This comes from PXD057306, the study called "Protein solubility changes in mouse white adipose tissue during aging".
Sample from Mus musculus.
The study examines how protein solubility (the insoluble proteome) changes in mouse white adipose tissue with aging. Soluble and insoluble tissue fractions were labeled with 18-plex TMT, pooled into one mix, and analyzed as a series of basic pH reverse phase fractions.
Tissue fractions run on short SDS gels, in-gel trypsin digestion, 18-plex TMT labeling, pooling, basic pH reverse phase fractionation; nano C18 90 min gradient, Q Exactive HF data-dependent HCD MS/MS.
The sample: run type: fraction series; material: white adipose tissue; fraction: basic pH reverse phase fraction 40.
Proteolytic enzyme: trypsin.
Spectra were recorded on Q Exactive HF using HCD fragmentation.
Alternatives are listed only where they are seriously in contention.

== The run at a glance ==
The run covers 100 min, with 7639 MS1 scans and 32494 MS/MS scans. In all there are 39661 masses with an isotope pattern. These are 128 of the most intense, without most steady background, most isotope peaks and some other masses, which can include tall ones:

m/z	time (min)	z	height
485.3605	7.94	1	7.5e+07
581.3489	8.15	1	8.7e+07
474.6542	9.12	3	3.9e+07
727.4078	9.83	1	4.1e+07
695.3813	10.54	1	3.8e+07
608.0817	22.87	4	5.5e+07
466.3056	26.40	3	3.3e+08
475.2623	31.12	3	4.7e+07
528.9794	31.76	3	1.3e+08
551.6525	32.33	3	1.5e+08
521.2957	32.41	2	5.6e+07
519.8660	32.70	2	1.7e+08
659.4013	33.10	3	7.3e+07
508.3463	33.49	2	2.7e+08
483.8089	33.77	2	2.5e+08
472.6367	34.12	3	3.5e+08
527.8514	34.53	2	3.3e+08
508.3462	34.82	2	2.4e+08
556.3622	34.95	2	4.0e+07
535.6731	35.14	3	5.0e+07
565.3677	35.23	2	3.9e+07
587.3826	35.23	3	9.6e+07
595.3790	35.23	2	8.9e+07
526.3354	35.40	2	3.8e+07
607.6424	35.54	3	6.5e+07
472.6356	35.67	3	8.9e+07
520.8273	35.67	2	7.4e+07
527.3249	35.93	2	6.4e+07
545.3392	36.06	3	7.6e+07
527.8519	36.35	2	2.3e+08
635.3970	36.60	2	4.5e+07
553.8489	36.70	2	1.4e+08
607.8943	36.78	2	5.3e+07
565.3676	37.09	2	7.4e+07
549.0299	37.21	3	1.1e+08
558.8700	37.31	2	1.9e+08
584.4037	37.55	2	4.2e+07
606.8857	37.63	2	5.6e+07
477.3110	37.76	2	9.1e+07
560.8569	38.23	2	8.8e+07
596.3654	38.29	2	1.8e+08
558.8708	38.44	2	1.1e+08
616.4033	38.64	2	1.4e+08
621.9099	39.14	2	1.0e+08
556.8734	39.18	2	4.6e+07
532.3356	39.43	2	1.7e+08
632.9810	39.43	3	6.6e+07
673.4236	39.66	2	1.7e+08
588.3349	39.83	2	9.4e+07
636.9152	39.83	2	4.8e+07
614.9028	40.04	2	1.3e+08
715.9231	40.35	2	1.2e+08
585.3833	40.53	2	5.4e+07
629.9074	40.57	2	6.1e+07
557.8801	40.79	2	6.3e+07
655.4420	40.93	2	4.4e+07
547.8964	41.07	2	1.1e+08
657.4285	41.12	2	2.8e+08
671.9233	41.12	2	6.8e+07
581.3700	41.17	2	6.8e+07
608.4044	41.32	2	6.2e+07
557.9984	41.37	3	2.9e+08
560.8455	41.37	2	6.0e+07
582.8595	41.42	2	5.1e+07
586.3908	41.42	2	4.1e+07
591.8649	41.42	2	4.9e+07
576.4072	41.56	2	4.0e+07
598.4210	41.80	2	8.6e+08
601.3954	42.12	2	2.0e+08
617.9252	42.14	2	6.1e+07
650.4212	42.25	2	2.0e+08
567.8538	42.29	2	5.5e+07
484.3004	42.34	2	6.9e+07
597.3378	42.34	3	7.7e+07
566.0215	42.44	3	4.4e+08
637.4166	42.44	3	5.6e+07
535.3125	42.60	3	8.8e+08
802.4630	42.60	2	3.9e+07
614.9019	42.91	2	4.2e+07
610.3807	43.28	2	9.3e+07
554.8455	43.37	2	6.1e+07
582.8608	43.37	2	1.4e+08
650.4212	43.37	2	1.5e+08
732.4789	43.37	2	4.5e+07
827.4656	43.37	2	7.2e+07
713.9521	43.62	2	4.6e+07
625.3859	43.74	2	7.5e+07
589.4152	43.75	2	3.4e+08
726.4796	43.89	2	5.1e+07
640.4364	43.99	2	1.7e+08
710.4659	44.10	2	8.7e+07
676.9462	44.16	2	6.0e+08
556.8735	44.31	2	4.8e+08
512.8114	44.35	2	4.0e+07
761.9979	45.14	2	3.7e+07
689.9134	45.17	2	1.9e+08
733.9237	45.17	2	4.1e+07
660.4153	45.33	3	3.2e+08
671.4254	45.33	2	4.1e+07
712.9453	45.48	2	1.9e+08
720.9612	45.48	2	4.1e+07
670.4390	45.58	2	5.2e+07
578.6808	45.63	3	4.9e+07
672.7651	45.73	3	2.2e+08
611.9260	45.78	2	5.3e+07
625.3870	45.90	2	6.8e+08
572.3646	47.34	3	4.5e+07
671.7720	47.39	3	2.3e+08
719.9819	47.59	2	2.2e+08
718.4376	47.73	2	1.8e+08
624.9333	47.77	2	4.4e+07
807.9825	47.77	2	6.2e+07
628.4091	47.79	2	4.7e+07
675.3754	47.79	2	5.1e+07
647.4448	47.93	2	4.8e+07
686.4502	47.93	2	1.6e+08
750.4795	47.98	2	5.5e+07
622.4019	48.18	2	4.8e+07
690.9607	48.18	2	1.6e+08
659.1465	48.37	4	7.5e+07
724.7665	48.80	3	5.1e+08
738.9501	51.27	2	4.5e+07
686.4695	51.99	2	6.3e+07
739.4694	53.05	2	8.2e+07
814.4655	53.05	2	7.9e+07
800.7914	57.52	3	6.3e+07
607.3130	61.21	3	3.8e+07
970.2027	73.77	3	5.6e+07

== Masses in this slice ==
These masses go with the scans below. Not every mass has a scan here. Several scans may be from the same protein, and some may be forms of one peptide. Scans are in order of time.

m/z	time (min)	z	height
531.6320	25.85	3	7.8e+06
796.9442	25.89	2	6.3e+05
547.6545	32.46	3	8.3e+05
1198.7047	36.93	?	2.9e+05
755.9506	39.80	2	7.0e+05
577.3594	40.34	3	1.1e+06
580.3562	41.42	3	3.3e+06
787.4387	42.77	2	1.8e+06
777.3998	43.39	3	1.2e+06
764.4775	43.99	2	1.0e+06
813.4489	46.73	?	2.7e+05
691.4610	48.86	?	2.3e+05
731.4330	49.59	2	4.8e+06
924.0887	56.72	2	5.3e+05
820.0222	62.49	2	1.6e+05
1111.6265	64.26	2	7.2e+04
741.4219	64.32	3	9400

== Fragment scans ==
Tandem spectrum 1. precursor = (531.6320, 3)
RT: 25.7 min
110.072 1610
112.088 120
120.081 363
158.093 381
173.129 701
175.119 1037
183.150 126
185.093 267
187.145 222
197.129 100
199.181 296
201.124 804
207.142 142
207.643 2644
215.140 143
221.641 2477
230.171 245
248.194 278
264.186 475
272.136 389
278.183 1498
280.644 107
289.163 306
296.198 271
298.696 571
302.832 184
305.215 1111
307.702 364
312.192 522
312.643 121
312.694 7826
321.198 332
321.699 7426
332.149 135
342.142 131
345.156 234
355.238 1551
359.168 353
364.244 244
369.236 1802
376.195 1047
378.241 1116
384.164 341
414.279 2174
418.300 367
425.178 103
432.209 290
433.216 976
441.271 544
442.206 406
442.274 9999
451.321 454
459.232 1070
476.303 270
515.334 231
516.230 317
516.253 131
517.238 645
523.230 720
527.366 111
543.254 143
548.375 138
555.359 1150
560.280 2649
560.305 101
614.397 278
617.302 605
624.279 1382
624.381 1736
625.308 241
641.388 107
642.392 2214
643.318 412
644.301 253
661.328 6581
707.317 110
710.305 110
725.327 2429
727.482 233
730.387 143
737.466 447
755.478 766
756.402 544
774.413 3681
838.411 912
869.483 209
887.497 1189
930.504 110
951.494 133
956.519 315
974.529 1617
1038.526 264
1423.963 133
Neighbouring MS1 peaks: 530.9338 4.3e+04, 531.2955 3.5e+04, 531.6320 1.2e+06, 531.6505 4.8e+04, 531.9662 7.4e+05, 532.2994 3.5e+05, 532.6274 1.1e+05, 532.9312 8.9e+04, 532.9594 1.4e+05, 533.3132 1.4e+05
Rank 1: [+304.2071]-HLSLLTTM[+15.9949]SNR (confidence 99%)
Interpreted peaks:
175.119	y1
289.163	y2
376.195	y3
523.230	y4
624.279	y5
312.643	y5 2+
725.327	y6
838.411	y7
951.494	y8
1038.526	y9
442.274	b1
221.641	b1 2+
555.359	b2
278.183	b2 2+
642.392	b3
321.699	b3 2+
755.478	b4
378.241	b4 2+
158.093	y1-NH3
272.136	y2-NH3
359.168	y3-NH3
459.232	y4-CH4SO
560.280	y5-CH4SO
280.644	y5-CH4SO 2+
661.328	y6-CH4SO
707.317	y6-H2O
774.413	y7-CH4SO
887.497	y8-CH4SO
974.529	y9-CH4SO
624.381	b3-H2O
312.694	b3-H2O 2+
737.466	b4-H2O
369.236	b4-H2O 2+
476.303	b6-H2O 2+
414.279	a1
527.366	a2
614.397	a3
727.482	a4
173.129	LS-CO internal
187.145	LT-CO internal
197.129	LT-H2O internal
201.124	LS internal
215.140	LT internal
110.072	immonium H
112.088	immonium R-NH3
305.215	cleaved tag

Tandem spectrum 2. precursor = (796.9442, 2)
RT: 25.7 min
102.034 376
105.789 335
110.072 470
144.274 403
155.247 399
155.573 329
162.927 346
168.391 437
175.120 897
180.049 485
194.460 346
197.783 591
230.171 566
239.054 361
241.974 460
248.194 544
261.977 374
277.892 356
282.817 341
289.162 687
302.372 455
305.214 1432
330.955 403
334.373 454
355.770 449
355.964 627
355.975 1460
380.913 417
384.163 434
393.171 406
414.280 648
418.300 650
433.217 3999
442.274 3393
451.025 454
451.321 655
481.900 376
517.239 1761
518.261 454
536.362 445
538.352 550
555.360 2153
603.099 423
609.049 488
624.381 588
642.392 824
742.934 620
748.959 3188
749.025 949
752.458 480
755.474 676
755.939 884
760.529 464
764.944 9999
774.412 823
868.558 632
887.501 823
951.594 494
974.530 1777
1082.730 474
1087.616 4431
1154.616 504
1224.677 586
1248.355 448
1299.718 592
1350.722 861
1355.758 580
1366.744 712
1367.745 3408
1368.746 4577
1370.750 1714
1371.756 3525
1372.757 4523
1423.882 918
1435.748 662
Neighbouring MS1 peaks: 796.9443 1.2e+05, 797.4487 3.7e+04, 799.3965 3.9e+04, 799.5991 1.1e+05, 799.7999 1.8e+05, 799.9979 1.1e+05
The same neutral mass as scan 1, at another charge and at about the same time. The peaks in common include scan 1's b1, b2, b3, b4, y1 and y2.
Rank 1: [+304.2071]-HLSLLTTM[+15.9949]SNR (confidence 90%)
Interpreted peaks:
175.120	y1
289.162	y2
442.274	b1
555.360	b2
642.392	b3
755.474	b4
868.558	b5
774.412	y7-CH4SO
887.501	y8-CH4SO
974.530	y9-CH4SO
1087.616	y10-CH4SO
624.381	b3-H2O
951.594	b6-H2O
414.280	a1
764.944	prec-CH4SO 2+
110.072	immonium H
305.214	cleaved tag

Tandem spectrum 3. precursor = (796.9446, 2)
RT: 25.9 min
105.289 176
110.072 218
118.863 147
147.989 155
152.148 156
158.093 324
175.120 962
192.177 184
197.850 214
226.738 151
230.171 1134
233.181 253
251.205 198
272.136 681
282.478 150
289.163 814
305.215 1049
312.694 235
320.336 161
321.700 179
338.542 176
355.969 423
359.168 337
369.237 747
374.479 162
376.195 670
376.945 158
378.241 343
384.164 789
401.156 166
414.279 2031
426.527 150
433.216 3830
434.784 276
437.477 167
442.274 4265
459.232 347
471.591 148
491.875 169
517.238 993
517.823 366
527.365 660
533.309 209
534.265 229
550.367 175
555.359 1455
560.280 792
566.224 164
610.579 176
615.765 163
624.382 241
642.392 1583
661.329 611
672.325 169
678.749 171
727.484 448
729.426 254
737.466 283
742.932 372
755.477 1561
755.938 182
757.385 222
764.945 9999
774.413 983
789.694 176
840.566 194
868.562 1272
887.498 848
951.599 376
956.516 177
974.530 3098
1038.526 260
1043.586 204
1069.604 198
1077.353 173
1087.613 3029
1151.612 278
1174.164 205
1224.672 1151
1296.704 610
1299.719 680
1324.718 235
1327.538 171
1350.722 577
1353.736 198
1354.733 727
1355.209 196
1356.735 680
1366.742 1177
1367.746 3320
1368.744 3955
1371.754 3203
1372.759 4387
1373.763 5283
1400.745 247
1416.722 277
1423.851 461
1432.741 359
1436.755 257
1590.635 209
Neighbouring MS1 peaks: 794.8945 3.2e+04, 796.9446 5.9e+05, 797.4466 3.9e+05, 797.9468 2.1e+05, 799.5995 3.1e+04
Same neutral mass as scan 1, at another charge and at about the same time. Recurring here: scan 1's b1, b2, b3, b4, y1, y2, y3 and y9.
Rank 1: [+304.2071]-HLSLLTTM[+15.9949]SNR (confidence 99%)
Interpreted peaks:
175.120	y1
289.163	y2
376.195	y3
1038.526	y9
1151.612	y10
442.274	b1
555.359	b2
642.392	b3
755.477	b4
868.562	b5
434.784	b5 2+
158.093	y1-NH3
272.136	y2-NH3
359.168	y3-NH3
459.232	y4-CH4SO
560.280	y5-CH4SO
661.329	y6-CH4SO
774.413	y7-CH4SO
887.498	y8-CH4SO
974.530	y9-CH4SO
1087.613	y10-CH4SO
624.382	b3-H2O
737.466	b4-H2O
951.599	b6-H2O
1400.745	b10-H2O
414.279	a1
527.365	a2
727.484	a4
840.566	a5
764.945	prec-CH4SO 2+
110.072	immonium H
305.215	cleaved tag

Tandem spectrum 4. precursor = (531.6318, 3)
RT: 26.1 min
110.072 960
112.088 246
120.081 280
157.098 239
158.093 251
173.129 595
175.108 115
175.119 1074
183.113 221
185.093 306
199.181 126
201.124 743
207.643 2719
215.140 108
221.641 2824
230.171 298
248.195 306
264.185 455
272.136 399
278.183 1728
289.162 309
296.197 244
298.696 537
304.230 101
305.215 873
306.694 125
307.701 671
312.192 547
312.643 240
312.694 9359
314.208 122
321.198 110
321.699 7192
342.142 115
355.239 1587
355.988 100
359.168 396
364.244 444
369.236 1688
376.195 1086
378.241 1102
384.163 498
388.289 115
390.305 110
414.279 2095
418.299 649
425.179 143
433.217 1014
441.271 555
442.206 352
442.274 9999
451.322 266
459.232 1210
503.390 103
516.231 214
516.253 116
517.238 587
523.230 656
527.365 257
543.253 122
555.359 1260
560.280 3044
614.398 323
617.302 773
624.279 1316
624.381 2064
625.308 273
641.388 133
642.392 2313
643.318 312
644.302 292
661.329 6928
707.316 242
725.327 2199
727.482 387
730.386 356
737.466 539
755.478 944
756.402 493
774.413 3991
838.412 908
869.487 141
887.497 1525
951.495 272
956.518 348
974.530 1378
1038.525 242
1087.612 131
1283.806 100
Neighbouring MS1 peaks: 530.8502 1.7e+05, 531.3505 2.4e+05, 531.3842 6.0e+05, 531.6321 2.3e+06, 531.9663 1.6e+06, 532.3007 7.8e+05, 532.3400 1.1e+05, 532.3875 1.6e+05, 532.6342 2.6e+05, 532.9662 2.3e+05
The same neutral mass as scan 2, in a different charge state and at about the same time. Recurring here: that scan's b1, b2, b3, b4, y1 and y2.
Rank 1: [+304.2071]-HLSLLTTM[+15.9949]SNR (confidence 99%)
Interpreted peaks:
175.119	y1
289.162	y2
376.195	y3
523.230	y4
624.279	y5
312.643	y5 2+
725.327	y6
838.412	y7
951.495	y8
1038.525	y9
442.274	b1
221.641	b1 2+
555.359	b2
278.183	b2 2+
642.392	b3
321.699	b3 2+
755.478	b4
378.241	b4 2+
158.093	y1-NH3
272.136	y2-NH3
359.168	y3-NH3
459.232	y4-CH4SO
560.280	y5-CH4SO
661.329	y6-CH4SO
707.316	y6-H2O
774.413	y7-CH4SO
887.497	y8-CH4SO
974.530	y9-CH4SO
1087.612	y10-CH4SO
624.381	b3-H2O
312.694	b3-H2O 2+
737.466	b4-H2O
369.236	b4-H2O 2+
414.279	a1
527.365	a2
614.398	a3
727.482	a4
173.129	LS-CO internal
183.113	LS-H2O internal
201.124	LS internal
215.140	LT internal
296.197	LSL-H2O internal
314.208	LSL internal
110.072	immonium H
112.088	immonium R-NH3
305.215	cleaved tag

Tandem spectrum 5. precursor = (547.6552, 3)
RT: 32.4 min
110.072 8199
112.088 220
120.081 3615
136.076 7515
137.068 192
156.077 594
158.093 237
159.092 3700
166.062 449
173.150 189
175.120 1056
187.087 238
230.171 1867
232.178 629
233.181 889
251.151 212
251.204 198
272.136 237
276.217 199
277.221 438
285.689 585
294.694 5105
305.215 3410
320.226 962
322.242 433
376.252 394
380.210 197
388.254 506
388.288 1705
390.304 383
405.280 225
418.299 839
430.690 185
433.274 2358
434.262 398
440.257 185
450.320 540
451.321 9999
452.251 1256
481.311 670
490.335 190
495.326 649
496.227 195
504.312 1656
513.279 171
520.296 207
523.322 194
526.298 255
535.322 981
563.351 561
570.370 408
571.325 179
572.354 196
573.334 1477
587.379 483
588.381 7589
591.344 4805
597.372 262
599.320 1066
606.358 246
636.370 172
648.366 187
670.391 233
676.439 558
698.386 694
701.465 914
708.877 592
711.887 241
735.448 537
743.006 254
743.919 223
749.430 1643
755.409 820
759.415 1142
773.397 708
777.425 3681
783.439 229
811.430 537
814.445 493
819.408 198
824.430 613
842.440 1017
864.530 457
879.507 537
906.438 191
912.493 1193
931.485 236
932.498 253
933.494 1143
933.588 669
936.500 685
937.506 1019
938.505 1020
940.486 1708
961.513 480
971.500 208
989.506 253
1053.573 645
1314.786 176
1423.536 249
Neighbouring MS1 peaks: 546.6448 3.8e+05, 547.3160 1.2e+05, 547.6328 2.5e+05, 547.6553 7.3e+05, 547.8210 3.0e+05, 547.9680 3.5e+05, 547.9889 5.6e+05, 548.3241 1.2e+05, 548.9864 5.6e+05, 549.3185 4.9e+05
Rank 1: [+304.2071]-QASWYIHK[+304.2071] (confidence 99%)
Interpreted peaks:
451.321	y1
588.381	y2
294.694	y2 2+
701.465	y3
864.530	y4
433.274	b1
504.312	b2
591.344	b3
777.425	b4
940.486	b5
1053.573	b6
570.370	y2-H2O
573.334	b3-H2O
759.415	b4-H2O
405.280	a1
563.351	a3
749.430	a4
912.493	a5
251.151	IH internal
110.072	immonium H
136.076	immonium Y
159.092	immonium W
305.215	cleaved tag

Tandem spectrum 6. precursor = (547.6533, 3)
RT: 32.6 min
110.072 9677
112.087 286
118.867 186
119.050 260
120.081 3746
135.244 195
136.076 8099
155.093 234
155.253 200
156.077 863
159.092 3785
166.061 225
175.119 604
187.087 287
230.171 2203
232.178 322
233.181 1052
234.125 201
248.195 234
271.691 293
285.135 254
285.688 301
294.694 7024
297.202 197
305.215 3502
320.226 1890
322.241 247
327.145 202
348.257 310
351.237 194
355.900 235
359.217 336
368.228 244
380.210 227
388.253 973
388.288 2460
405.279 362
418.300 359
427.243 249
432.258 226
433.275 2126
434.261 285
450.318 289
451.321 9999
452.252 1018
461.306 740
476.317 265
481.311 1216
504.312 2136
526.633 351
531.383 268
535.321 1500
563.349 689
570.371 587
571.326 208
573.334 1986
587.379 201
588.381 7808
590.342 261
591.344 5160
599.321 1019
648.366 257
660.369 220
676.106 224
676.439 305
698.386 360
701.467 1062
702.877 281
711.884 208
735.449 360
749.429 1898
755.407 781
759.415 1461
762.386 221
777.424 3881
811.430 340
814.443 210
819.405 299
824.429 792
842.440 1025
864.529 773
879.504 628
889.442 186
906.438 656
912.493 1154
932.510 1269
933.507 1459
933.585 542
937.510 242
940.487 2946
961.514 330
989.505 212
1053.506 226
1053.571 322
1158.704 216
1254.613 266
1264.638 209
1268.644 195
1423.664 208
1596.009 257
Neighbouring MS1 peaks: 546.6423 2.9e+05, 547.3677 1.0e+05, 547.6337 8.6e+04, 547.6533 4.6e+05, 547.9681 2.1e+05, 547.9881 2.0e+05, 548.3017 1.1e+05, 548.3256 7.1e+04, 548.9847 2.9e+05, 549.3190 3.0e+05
The same precursor as scan 5 and at about the same time. Shared peaks include scan 5's b4, b5, b6, y1, y2, y2 2+, y3 and y4.
Rank 1: [+304.2071]-QASWYIHK[+304.2071] (confidence 99%)
Interpreted peaks:
451.321	y1
588.381	y2
294.694	y2 2+
701.467	y3
351.237	y3 2+
864.529	y4
433.275	b1
504.312	b2
591.344	b3
777.424	b4
940.487	b5
1053.571	b6
570.371	y2-H2O
573.334	b3-H2O
759.415	b4-H2O
405.279	a1
476.317	a2
563.349	a3
749.429	a4
912.493	a5
110.072	immonium H
136.076	immonium Y
159.092	immonium W
305.215	cleaved tag

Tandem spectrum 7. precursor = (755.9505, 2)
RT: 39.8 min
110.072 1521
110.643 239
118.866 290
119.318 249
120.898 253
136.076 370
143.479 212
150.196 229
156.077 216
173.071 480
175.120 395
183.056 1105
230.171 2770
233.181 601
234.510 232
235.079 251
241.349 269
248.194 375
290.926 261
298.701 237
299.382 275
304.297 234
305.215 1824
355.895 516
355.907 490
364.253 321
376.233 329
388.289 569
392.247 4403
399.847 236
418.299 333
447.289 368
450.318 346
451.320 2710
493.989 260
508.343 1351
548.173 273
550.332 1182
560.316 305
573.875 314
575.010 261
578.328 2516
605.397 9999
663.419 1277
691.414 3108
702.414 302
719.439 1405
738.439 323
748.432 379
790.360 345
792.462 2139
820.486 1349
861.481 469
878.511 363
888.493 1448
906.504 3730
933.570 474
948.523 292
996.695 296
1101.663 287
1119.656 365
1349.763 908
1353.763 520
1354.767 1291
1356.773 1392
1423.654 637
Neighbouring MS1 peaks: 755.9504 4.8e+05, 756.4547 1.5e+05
Rank 1: [+304.2071]-SWLTNPGK[+304.2071] (confidence 99%)
Interpreted peaks:
451.320	y1
508.343	y2
605.397	y3
719.439	y4
820.486	y5
933.570	y6
1119.656	y7
392.247	b1
578.328	b2
691.414	b3
792.462	b4
906.504	b5
702.414	y4-NH3
560.316	b2-H2O
888.493	b5-H2O
364.253	a1
550.332	a2
663.419	a3
878.511	a5
305.215	cleaved tag

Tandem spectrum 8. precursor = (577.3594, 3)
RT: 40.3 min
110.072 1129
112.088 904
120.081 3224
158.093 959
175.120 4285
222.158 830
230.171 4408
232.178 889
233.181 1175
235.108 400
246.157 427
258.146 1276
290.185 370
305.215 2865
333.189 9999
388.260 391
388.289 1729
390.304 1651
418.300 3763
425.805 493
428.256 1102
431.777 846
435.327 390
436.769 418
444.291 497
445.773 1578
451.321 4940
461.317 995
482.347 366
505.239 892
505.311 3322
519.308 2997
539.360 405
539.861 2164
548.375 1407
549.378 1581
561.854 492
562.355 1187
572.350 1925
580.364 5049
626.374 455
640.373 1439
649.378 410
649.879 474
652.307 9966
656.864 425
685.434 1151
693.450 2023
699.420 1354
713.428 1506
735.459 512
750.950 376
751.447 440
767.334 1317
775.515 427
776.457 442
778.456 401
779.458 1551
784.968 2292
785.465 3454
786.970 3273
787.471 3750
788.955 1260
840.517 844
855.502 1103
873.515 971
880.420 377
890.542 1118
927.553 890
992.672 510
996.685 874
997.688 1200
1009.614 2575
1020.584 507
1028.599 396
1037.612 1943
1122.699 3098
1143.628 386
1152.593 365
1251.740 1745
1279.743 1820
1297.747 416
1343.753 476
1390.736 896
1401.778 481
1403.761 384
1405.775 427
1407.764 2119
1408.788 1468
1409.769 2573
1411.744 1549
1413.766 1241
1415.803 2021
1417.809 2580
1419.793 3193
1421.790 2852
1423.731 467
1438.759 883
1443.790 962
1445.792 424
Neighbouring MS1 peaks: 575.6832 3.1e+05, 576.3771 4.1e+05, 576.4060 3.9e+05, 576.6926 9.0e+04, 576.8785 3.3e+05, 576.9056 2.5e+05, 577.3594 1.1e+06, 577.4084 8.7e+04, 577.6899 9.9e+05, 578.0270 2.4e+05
Rank 1: [+304.2071]-RQLTSFIEK[+304.2071] (confidence 90%)
Interpreted peaks:
451.321	y1
580.364	y2
693.450	y3
840.517	y4
927.553	y5
1028.599	y6
461.317	b1
890.542	b5
445.773	b5 2+
1037.612	b6
519.308	b6 2+
1279.743	b8
640.373	b8 2+
562.355	y2-H2O
1251.740	y8-H2O
626.374	y8-H2O 2+
572.350	b2-NH3
685.434	b3-NH3
873.515	b5-NH3
436.769	b5-H2O 2+
1020.584	b6-NH3
1009.614	a6
112.088	immonium R-NH3
120.081	immonium F
305.215	cleaved tag
Likely also present: [+304.2071]-LK[+304.2071]IDFGDSAR/3 at m/z 577.35, with y1 175.120, y2 246.157, y3 333.189, y5 505.239, y6 652.307, y7 767.334, y8 880.420

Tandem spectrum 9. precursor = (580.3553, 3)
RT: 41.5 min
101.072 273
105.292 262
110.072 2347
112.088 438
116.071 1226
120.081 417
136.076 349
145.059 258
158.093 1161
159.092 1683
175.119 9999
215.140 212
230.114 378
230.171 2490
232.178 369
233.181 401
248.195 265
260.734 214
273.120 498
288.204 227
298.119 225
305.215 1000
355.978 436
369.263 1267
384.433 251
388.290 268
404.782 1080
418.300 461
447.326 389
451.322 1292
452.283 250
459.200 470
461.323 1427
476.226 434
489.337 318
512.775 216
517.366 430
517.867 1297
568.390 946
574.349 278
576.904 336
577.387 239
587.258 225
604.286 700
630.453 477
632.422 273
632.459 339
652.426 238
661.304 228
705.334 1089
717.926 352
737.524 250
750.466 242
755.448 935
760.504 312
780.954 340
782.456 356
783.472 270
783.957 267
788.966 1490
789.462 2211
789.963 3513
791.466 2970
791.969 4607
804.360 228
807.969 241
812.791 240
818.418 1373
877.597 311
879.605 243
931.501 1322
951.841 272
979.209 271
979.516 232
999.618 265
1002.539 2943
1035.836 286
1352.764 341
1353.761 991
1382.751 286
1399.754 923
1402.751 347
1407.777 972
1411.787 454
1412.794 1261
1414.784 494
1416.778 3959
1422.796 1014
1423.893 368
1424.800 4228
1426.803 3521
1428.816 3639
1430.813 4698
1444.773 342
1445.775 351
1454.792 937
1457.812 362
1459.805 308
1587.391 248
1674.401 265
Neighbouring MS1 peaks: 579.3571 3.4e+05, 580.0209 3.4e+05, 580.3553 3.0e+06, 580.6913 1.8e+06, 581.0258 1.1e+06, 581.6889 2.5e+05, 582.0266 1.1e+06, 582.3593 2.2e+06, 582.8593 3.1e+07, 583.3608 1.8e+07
Rank 1: [+304.2071]-K[+304.2071]AILTQWDR (confidence 99%)
Interpreted peaks:
175.119	y1
476.226	y3
604.286	y4
705.334	y5
818.418	y6
931.501	y7
1002.539	y8
737.524	b1
369.263	b1 2+
404.782	b2 2+
461.323	b3 2+
517.867	b4 2+
568.390	b5 2+
632.422	b6 2+
158.093	y1-NH3
273.120	y2-NH3
459.200	y3-NH3
587.258	y4-NH3
574.349	prec-H2O 3+
101.072	immonium Q
112.088	immonium R-NH3
159.092	immonium W
305.215	cleaved tag

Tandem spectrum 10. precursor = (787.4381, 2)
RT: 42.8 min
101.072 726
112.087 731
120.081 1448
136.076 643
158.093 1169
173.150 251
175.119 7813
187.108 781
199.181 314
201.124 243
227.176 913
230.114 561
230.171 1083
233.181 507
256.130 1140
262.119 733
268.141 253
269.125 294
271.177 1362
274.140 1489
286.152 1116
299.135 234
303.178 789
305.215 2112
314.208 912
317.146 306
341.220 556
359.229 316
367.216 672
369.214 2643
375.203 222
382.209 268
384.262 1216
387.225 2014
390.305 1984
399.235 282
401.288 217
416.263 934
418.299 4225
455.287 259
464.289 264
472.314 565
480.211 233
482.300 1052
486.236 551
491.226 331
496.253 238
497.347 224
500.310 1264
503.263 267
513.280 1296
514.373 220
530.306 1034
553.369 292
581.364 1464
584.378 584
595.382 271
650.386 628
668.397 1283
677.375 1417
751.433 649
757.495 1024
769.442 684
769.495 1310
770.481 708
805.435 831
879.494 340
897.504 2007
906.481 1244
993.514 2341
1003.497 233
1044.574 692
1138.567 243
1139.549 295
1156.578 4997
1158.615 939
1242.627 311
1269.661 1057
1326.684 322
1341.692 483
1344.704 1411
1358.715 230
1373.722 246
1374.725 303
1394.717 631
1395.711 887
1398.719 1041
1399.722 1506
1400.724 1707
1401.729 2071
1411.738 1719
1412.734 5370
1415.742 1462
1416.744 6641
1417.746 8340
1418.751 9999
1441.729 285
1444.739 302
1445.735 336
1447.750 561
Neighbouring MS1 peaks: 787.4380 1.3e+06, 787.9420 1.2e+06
Rank 1: [+304.2071]-LYSTQFNLQR (confidence 99%)
Interpreted peaks:
175.119	y1
303.178	y2
416.263	y3
530.306	y4
677.375	y5
805.435	y6
906.481	y7
993.514	y8
1156.578	y9
418.299	b1
581.364	b2
668.397	b3
769.442	b4
897.504	b5
1044.574	b6
1158.615	b7
158.093	y1-NH3
286.152	y2-NH3
399.235	y3-NH3
513.280	y4-NH3
1138.567	y9-H2O
1139.549	y9-NH3
650.386	b3-H2O
751.433	b4-H2O
879.494	b5-H2O
390.305	a1
553.369	a2
299.135	STQ-H2O internal
317.146	STQ internal
375.203	FNL internal
480.211	YSTQ internal
491.226	TQFN internal
503.263	QFNL internal
101.072	immonium Q
112.087	immonium R-NH3
120.081	immonium F
136.076	immonium Y
305.215	cleaved tag

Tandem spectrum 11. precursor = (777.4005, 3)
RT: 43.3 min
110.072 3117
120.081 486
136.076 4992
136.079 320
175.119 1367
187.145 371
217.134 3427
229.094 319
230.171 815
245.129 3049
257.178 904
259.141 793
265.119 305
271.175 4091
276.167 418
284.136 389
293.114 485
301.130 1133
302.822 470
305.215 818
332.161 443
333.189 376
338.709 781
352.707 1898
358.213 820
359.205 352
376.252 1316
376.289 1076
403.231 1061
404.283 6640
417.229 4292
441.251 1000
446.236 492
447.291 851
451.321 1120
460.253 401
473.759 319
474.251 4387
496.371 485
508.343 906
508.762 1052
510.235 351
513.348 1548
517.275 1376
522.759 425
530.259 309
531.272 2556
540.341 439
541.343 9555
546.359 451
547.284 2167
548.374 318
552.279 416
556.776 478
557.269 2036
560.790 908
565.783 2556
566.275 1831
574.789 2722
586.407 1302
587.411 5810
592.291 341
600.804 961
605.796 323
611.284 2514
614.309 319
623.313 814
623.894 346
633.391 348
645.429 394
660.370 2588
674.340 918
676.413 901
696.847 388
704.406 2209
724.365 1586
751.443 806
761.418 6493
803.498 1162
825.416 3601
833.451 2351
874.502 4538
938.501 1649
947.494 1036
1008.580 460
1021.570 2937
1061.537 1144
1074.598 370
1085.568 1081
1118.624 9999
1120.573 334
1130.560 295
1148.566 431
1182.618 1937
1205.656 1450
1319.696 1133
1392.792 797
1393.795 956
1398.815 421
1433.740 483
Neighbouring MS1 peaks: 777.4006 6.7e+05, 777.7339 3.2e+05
Rank 1: [+304.2071]-VHYENNSPFLTITSM[+15.9949]TR (confidence 99%)
Interpreted peaks:
175.119	y1
276.167	y2
510.235	y4
611.284	y5
724.365	y6
825.416	y7
938.501	y8
1085.568	y9
1182.618	y10
404.283	b1
541.343	b2
271.175	b2 2+
704.406	b3
352.707	b3 2+
833.451	b4
417.229	b4 2+
947.494	b5
474.251	b5 2+
1061.537	b6
531.272	b6 2+
1148.566	b7
574.789	b7 2+
623.313	b8 2+
696.847	b9 2+
259.141	y2-NH3
359.205	y3-CH4SO
446.236	y4-CH4SO
547.284	y5-CH4SO
660.370	y6-CH4SO
761.418	y7-CH4SO
874.502	y8-CH4SO
1021.570	y9-CH4SO
1118.624	y10-CH4SO
1205.656	y11-CH4SO
1319.696	y12-CH4SO
1433.740	y13-CH4SO
522.759	b6-NH3 2+
1130.560	b7-H2O
565.783	b7-H2O 2+
566.275	b7-NH3 2+
614.309	b8-H2O 2+
376.289	a1
513.348	a2
676.413	a3
1120.573	a7
217.134	PF-CO internal
229.094	NN internal
245.129	PF internal
265.119	YE-CO internal
293.114	YE internal
301.130	HY internal
332.161	SPF internal
358.213	PFL internal
110.072	immonium H
120.081	immonium F
136.076	immonium Y
305.215	cleaved tag

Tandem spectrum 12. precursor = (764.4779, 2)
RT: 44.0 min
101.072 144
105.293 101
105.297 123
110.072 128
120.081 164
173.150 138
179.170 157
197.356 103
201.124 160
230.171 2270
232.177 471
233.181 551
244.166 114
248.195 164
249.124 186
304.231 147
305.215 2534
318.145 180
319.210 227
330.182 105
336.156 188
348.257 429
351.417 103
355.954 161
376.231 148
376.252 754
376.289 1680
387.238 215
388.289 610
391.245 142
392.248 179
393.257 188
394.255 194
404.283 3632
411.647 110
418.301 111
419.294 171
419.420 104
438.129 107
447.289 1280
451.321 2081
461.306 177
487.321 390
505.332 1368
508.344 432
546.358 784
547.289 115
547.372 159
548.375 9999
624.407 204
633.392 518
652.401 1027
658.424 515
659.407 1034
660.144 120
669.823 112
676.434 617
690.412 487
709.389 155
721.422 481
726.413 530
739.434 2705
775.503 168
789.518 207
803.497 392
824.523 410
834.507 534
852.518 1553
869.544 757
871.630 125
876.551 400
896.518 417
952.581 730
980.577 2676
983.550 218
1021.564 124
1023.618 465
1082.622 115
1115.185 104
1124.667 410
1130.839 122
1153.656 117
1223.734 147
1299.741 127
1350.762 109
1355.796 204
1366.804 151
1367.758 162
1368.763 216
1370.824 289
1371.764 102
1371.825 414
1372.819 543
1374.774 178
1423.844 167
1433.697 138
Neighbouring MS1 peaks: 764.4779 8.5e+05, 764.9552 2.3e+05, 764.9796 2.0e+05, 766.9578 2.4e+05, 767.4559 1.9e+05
Rank 1: [+304.2071]-VTFSLQPK[+304.2071] (confidence 99%)
Interpreted peaks:
451.321	y1
548.375	y2
676.434	y3
789.518	y4
876.551	y5
1023.618	y6
1124.667	y7
404.283	b1
505.332	b2
652.401	b3
739.434	b4
852.518	b5
980.577	b6
658.424	y3-H2O
659.407	y3-NH3
487.321	b2-H2O
721.422	b4-H2O
834.507	b5-H2O
376.289	a1
624.407	a3
824.523	a5
952.581	a6
201.124	SL internal
249.124	TF internal
318.145	TFS-H2O internal
336.156	TFS internal
101.072	immonium Q
120.081	immonium F
305.215	cleaved tag

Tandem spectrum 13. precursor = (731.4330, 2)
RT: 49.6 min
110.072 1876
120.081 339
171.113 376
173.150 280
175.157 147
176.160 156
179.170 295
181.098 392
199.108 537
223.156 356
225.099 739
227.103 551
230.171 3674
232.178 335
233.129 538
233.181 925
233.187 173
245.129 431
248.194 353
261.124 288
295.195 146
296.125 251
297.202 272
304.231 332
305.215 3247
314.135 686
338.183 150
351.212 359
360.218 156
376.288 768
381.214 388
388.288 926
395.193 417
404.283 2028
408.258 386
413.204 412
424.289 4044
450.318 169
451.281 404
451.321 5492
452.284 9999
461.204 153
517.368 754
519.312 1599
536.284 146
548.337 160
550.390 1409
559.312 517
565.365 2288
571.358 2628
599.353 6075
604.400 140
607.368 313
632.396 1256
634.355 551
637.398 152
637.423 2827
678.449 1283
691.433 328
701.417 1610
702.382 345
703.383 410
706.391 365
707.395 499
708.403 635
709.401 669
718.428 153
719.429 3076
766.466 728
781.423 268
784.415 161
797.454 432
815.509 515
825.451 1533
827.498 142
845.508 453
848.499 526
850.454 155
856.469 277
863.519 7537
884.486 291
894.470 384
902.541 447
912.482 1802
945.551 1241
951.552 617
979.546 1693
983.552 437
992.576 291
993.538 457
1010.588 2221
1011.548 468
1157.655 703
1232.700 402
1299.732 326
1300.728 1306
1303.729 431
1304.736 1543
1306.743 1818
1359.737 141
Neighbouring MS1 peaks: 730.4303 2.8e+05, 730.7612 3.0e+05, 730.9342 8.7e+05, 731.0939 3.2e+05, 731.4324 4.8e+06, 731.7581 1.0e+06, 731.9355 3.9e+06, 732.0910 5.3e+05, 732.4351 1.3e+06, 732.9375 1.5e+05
Rank 1: [+304.2071]-FFPESVK[+304.2071] (confidence 90%)
Interpreted peaks:
451.321	y1
550.390	y2
637.423	y3
766.466	y4
863.519	y5
1010.588	y6
452.284	b1
599.353	b2
825.451	b4
912.482	b5
1011.548	b6
845.508	y5-H2O
992.576	y6-H2O
894.470	b5-H2O
993.538	b6-H2O
424.289	a1
571.358	a2
797.454	a4
884.486	a5
983.552	a6
199.108	PE-CO internal
227.103	PE internal
245.129	FP internal
296.125	PES-H2O internal
314.135	PES internal
413.204	PESV internal
461.204	FPES internal
120.081	immonium F
305.215	cleaved tag
Likely also present: [+304.2071]-VDLSPYPTISHINK[+304.2071]/3 at m/z 731.43, with b2 519.312, y2 565.365, b3 632.396, y3 678.449, b4 719.429, y4 815.509, y5 902.541, b6 979.546

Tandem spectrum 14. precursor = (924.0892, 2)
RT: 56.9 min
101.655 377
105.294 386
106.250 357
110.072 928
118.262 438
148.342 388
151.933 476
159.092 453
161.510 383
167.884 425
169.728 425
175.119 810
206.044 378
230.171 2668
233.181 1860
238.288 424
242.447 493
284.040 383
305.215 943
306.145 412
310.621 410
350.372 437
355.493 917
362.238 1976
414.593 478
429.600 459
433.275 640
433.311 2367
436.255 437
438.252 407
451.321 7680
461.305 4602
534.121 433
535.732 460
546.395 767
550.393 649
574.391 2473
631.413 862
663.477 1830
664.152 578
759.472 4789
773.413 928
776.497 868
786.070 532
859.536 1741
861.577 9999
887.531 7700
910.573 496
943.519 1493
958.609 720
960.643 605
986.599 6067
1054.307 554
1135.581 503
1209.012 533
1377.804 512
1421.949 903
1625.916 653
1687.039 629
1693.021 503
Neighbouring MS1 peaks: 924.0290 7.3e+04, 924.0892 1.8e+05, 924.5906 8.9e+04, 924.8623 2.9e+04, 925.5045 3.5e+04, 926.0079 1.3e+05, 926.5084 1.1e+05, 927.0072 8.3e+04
Rank 1: [+304.2071]-GVLGQQVPTLVK[+304.2071] (confidence 99%)
Interpreted peaks:
451.321	y1
550.393	y2
663.477	y3
861.577	y5
960.643	y6
362.238	b1
461.305	b2
574.391	b3
631.413	b4
759.472	b5
887.531	b6
986.599	b7
433.311	a2
546.395	a3
859.536	a6
958.609	a7
305.215	cleaved tag

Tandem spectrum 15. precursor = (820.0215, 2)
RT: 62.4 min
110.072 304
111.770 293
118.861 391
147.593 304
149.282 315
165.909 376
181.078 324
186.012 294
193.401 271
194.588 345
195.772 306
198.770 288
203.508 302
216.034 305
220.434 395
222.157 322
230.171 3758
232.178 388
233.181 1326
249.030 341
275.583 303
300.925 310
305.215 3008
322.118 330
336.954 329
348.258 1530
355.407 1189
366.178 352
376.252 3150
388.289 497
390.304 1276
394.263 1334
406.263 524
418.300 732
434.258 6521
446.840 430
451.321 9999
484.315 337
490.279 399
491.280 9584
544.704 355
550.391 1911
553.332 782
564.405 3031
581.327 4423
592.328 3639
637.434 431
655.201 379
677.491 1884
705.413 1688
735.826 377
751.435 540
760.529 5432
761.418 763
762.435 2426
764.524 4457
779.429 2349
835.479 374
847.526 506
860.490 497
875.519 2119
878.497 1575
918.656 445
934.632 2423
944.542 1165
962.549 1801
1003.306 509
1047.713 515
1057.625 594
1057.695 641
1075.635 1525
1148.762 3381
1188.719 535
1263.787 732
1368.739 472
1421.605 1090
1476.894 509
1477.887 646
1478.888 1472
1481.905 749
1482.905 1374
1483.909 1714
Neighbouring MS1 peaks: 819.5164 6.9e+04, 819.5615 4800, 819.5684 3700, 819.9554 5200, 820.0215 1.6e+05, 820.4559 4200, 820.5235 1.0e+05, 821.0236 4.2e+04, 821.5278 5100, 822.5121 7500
Rank 1: [+304.2071]-ADTIRTLIK[+304.2071] (confidence 90%)
Interpreted peaks:
451.321	y1
564.405	y2
677.491	y3
934.632	y5
1047.713	y6
1148.762	y7
1263.787	y8
376.252	b1
491.280	b2
592.328	b3
705.413	b4
962.549	b6
1075.635	b7
1188.719	b8
760.529	y4-H2O
944.542	b6-H2O
1057.625	b7-H2O
348.258	a1
305.215	cleaved tag

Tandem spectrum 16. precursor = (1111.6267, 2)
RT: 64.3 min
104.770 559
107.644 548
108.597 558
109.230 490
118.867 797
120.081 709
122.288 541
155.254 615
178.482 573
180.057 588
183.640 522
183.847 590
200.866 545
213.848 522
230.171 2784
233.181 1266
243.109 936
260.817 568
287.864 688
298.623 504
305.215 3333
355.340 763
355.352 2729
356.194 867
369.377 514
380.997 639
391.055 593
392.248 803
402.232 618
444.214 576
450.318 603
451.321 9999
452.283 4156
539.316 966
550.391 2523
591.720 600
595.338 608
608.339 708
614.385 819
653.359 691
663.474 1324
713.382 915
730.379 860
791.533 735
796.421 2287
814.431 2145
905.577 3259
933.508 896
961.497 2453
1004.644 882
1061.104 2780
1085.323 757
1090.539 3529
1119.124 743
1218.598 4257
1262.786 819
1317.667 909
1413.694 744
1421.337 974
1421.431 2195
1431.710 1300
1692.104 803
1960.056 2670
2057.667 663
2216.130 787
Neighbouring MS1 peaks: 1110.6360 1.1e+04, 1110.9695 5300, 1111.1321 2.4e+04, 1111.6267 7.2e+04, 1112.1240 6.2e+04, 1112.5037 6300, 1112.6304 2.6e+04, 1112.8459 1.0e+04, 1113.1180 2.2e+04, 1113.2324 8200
Rank 1: [+304.2071]-FSSSTFEQVNQLVK[+304.2071] (confidence 99%)
Interpreted peaks:
451.321	y1
550.391	y2
663.474	y3
791.533	y4
905.577	y5
1004.644	y6
452.283	b1
539.316	b2
713.382	b4
814.431	b5
961.497	b6
1090.539	b7
1218.598	b8
1317.667	b9
1431.710	b10
608.339	b3-H2O
796.421	b5-H2O
1413.694	b10-H2O
933.508	a6
243.109	NQ internal
356.194	NQL internal
120.081	immonium F
305.215	cleaved tag

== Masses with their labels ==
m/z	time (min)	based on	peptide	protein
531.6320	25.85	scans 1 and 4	[+304.2071]-HLSLLTTM[+15.9949]SNR	Gc
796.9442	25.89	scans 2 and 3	[+304.2071]-HLSLLTTM[+15.9949]SNR	Gc
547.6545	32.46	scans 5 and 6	[+304.2071]-QASWYIHK[+304.2071]	Dpyd
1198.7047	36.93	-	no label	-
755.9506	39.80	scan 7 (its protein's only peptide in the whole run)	[+304.2071]-SWLTNPGK[+304.2071]	Rnf213 (rests on one peptide)
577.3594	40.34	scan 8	[+304.2071]-RQLTSFIEK[+304.2071]	Gc
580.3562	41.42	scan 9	[+304.2071]-K[+304.2071]AILTQWDR	Fmo1
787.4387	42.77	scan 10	[+304.2071]-LYSTQFNLQR	Fmo1
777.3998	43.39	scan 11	[+304.2071]-VHYENNSPFLTITSM[+15.9949]TR	Rpn1
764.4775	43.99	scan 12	[+304.2071]-VTFSLQPK[+304.2071]	Vwa5a
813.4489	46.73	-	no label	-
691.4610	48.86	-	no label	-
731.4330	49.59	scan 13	[+304.2071]-FFPESVK[+304.2071]	Vwa5a
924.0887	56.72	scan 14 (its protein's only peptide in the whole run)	[+304.2071]-GVLGQQVPTLVK[+304.2071]	Hfe (rests on one peptide)
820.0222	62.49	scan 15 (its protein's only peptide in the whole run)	[+304.2071]-ADTIRTLIK[+304.2071]	Gins2 (rests on one peptide)
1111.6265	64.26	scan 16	[+304.2071]-FSSSTFEQVNQLVK[+304.2071]	Gc
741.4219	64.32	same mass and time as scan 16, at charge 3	[+304.2071]-FSSSTFEQVNQLVK[+304.2071]	Gc

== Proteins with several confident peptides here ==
- Scans 1, 2, 3, 4, 8 and 16: 3 peptides of Vitamin D-binding protein (Gc, P21614). These scans cover residues 52-65, 208-218 and 394-402 of its 476 residues.
- Scans 9 and 10: 2 peptides of Flavin-containing monooxygenase 1 (Fmo1, P50285). These scans cover residues 93-102 and 486-494 of its 532 residues.
- Scans 12 and 13: 2 peptides of von Willebrand factor A domain-containing protein 5A (Vwa5a, Q99KC8). These scans cover residues 338-344 and 531-538 of its 793 residues.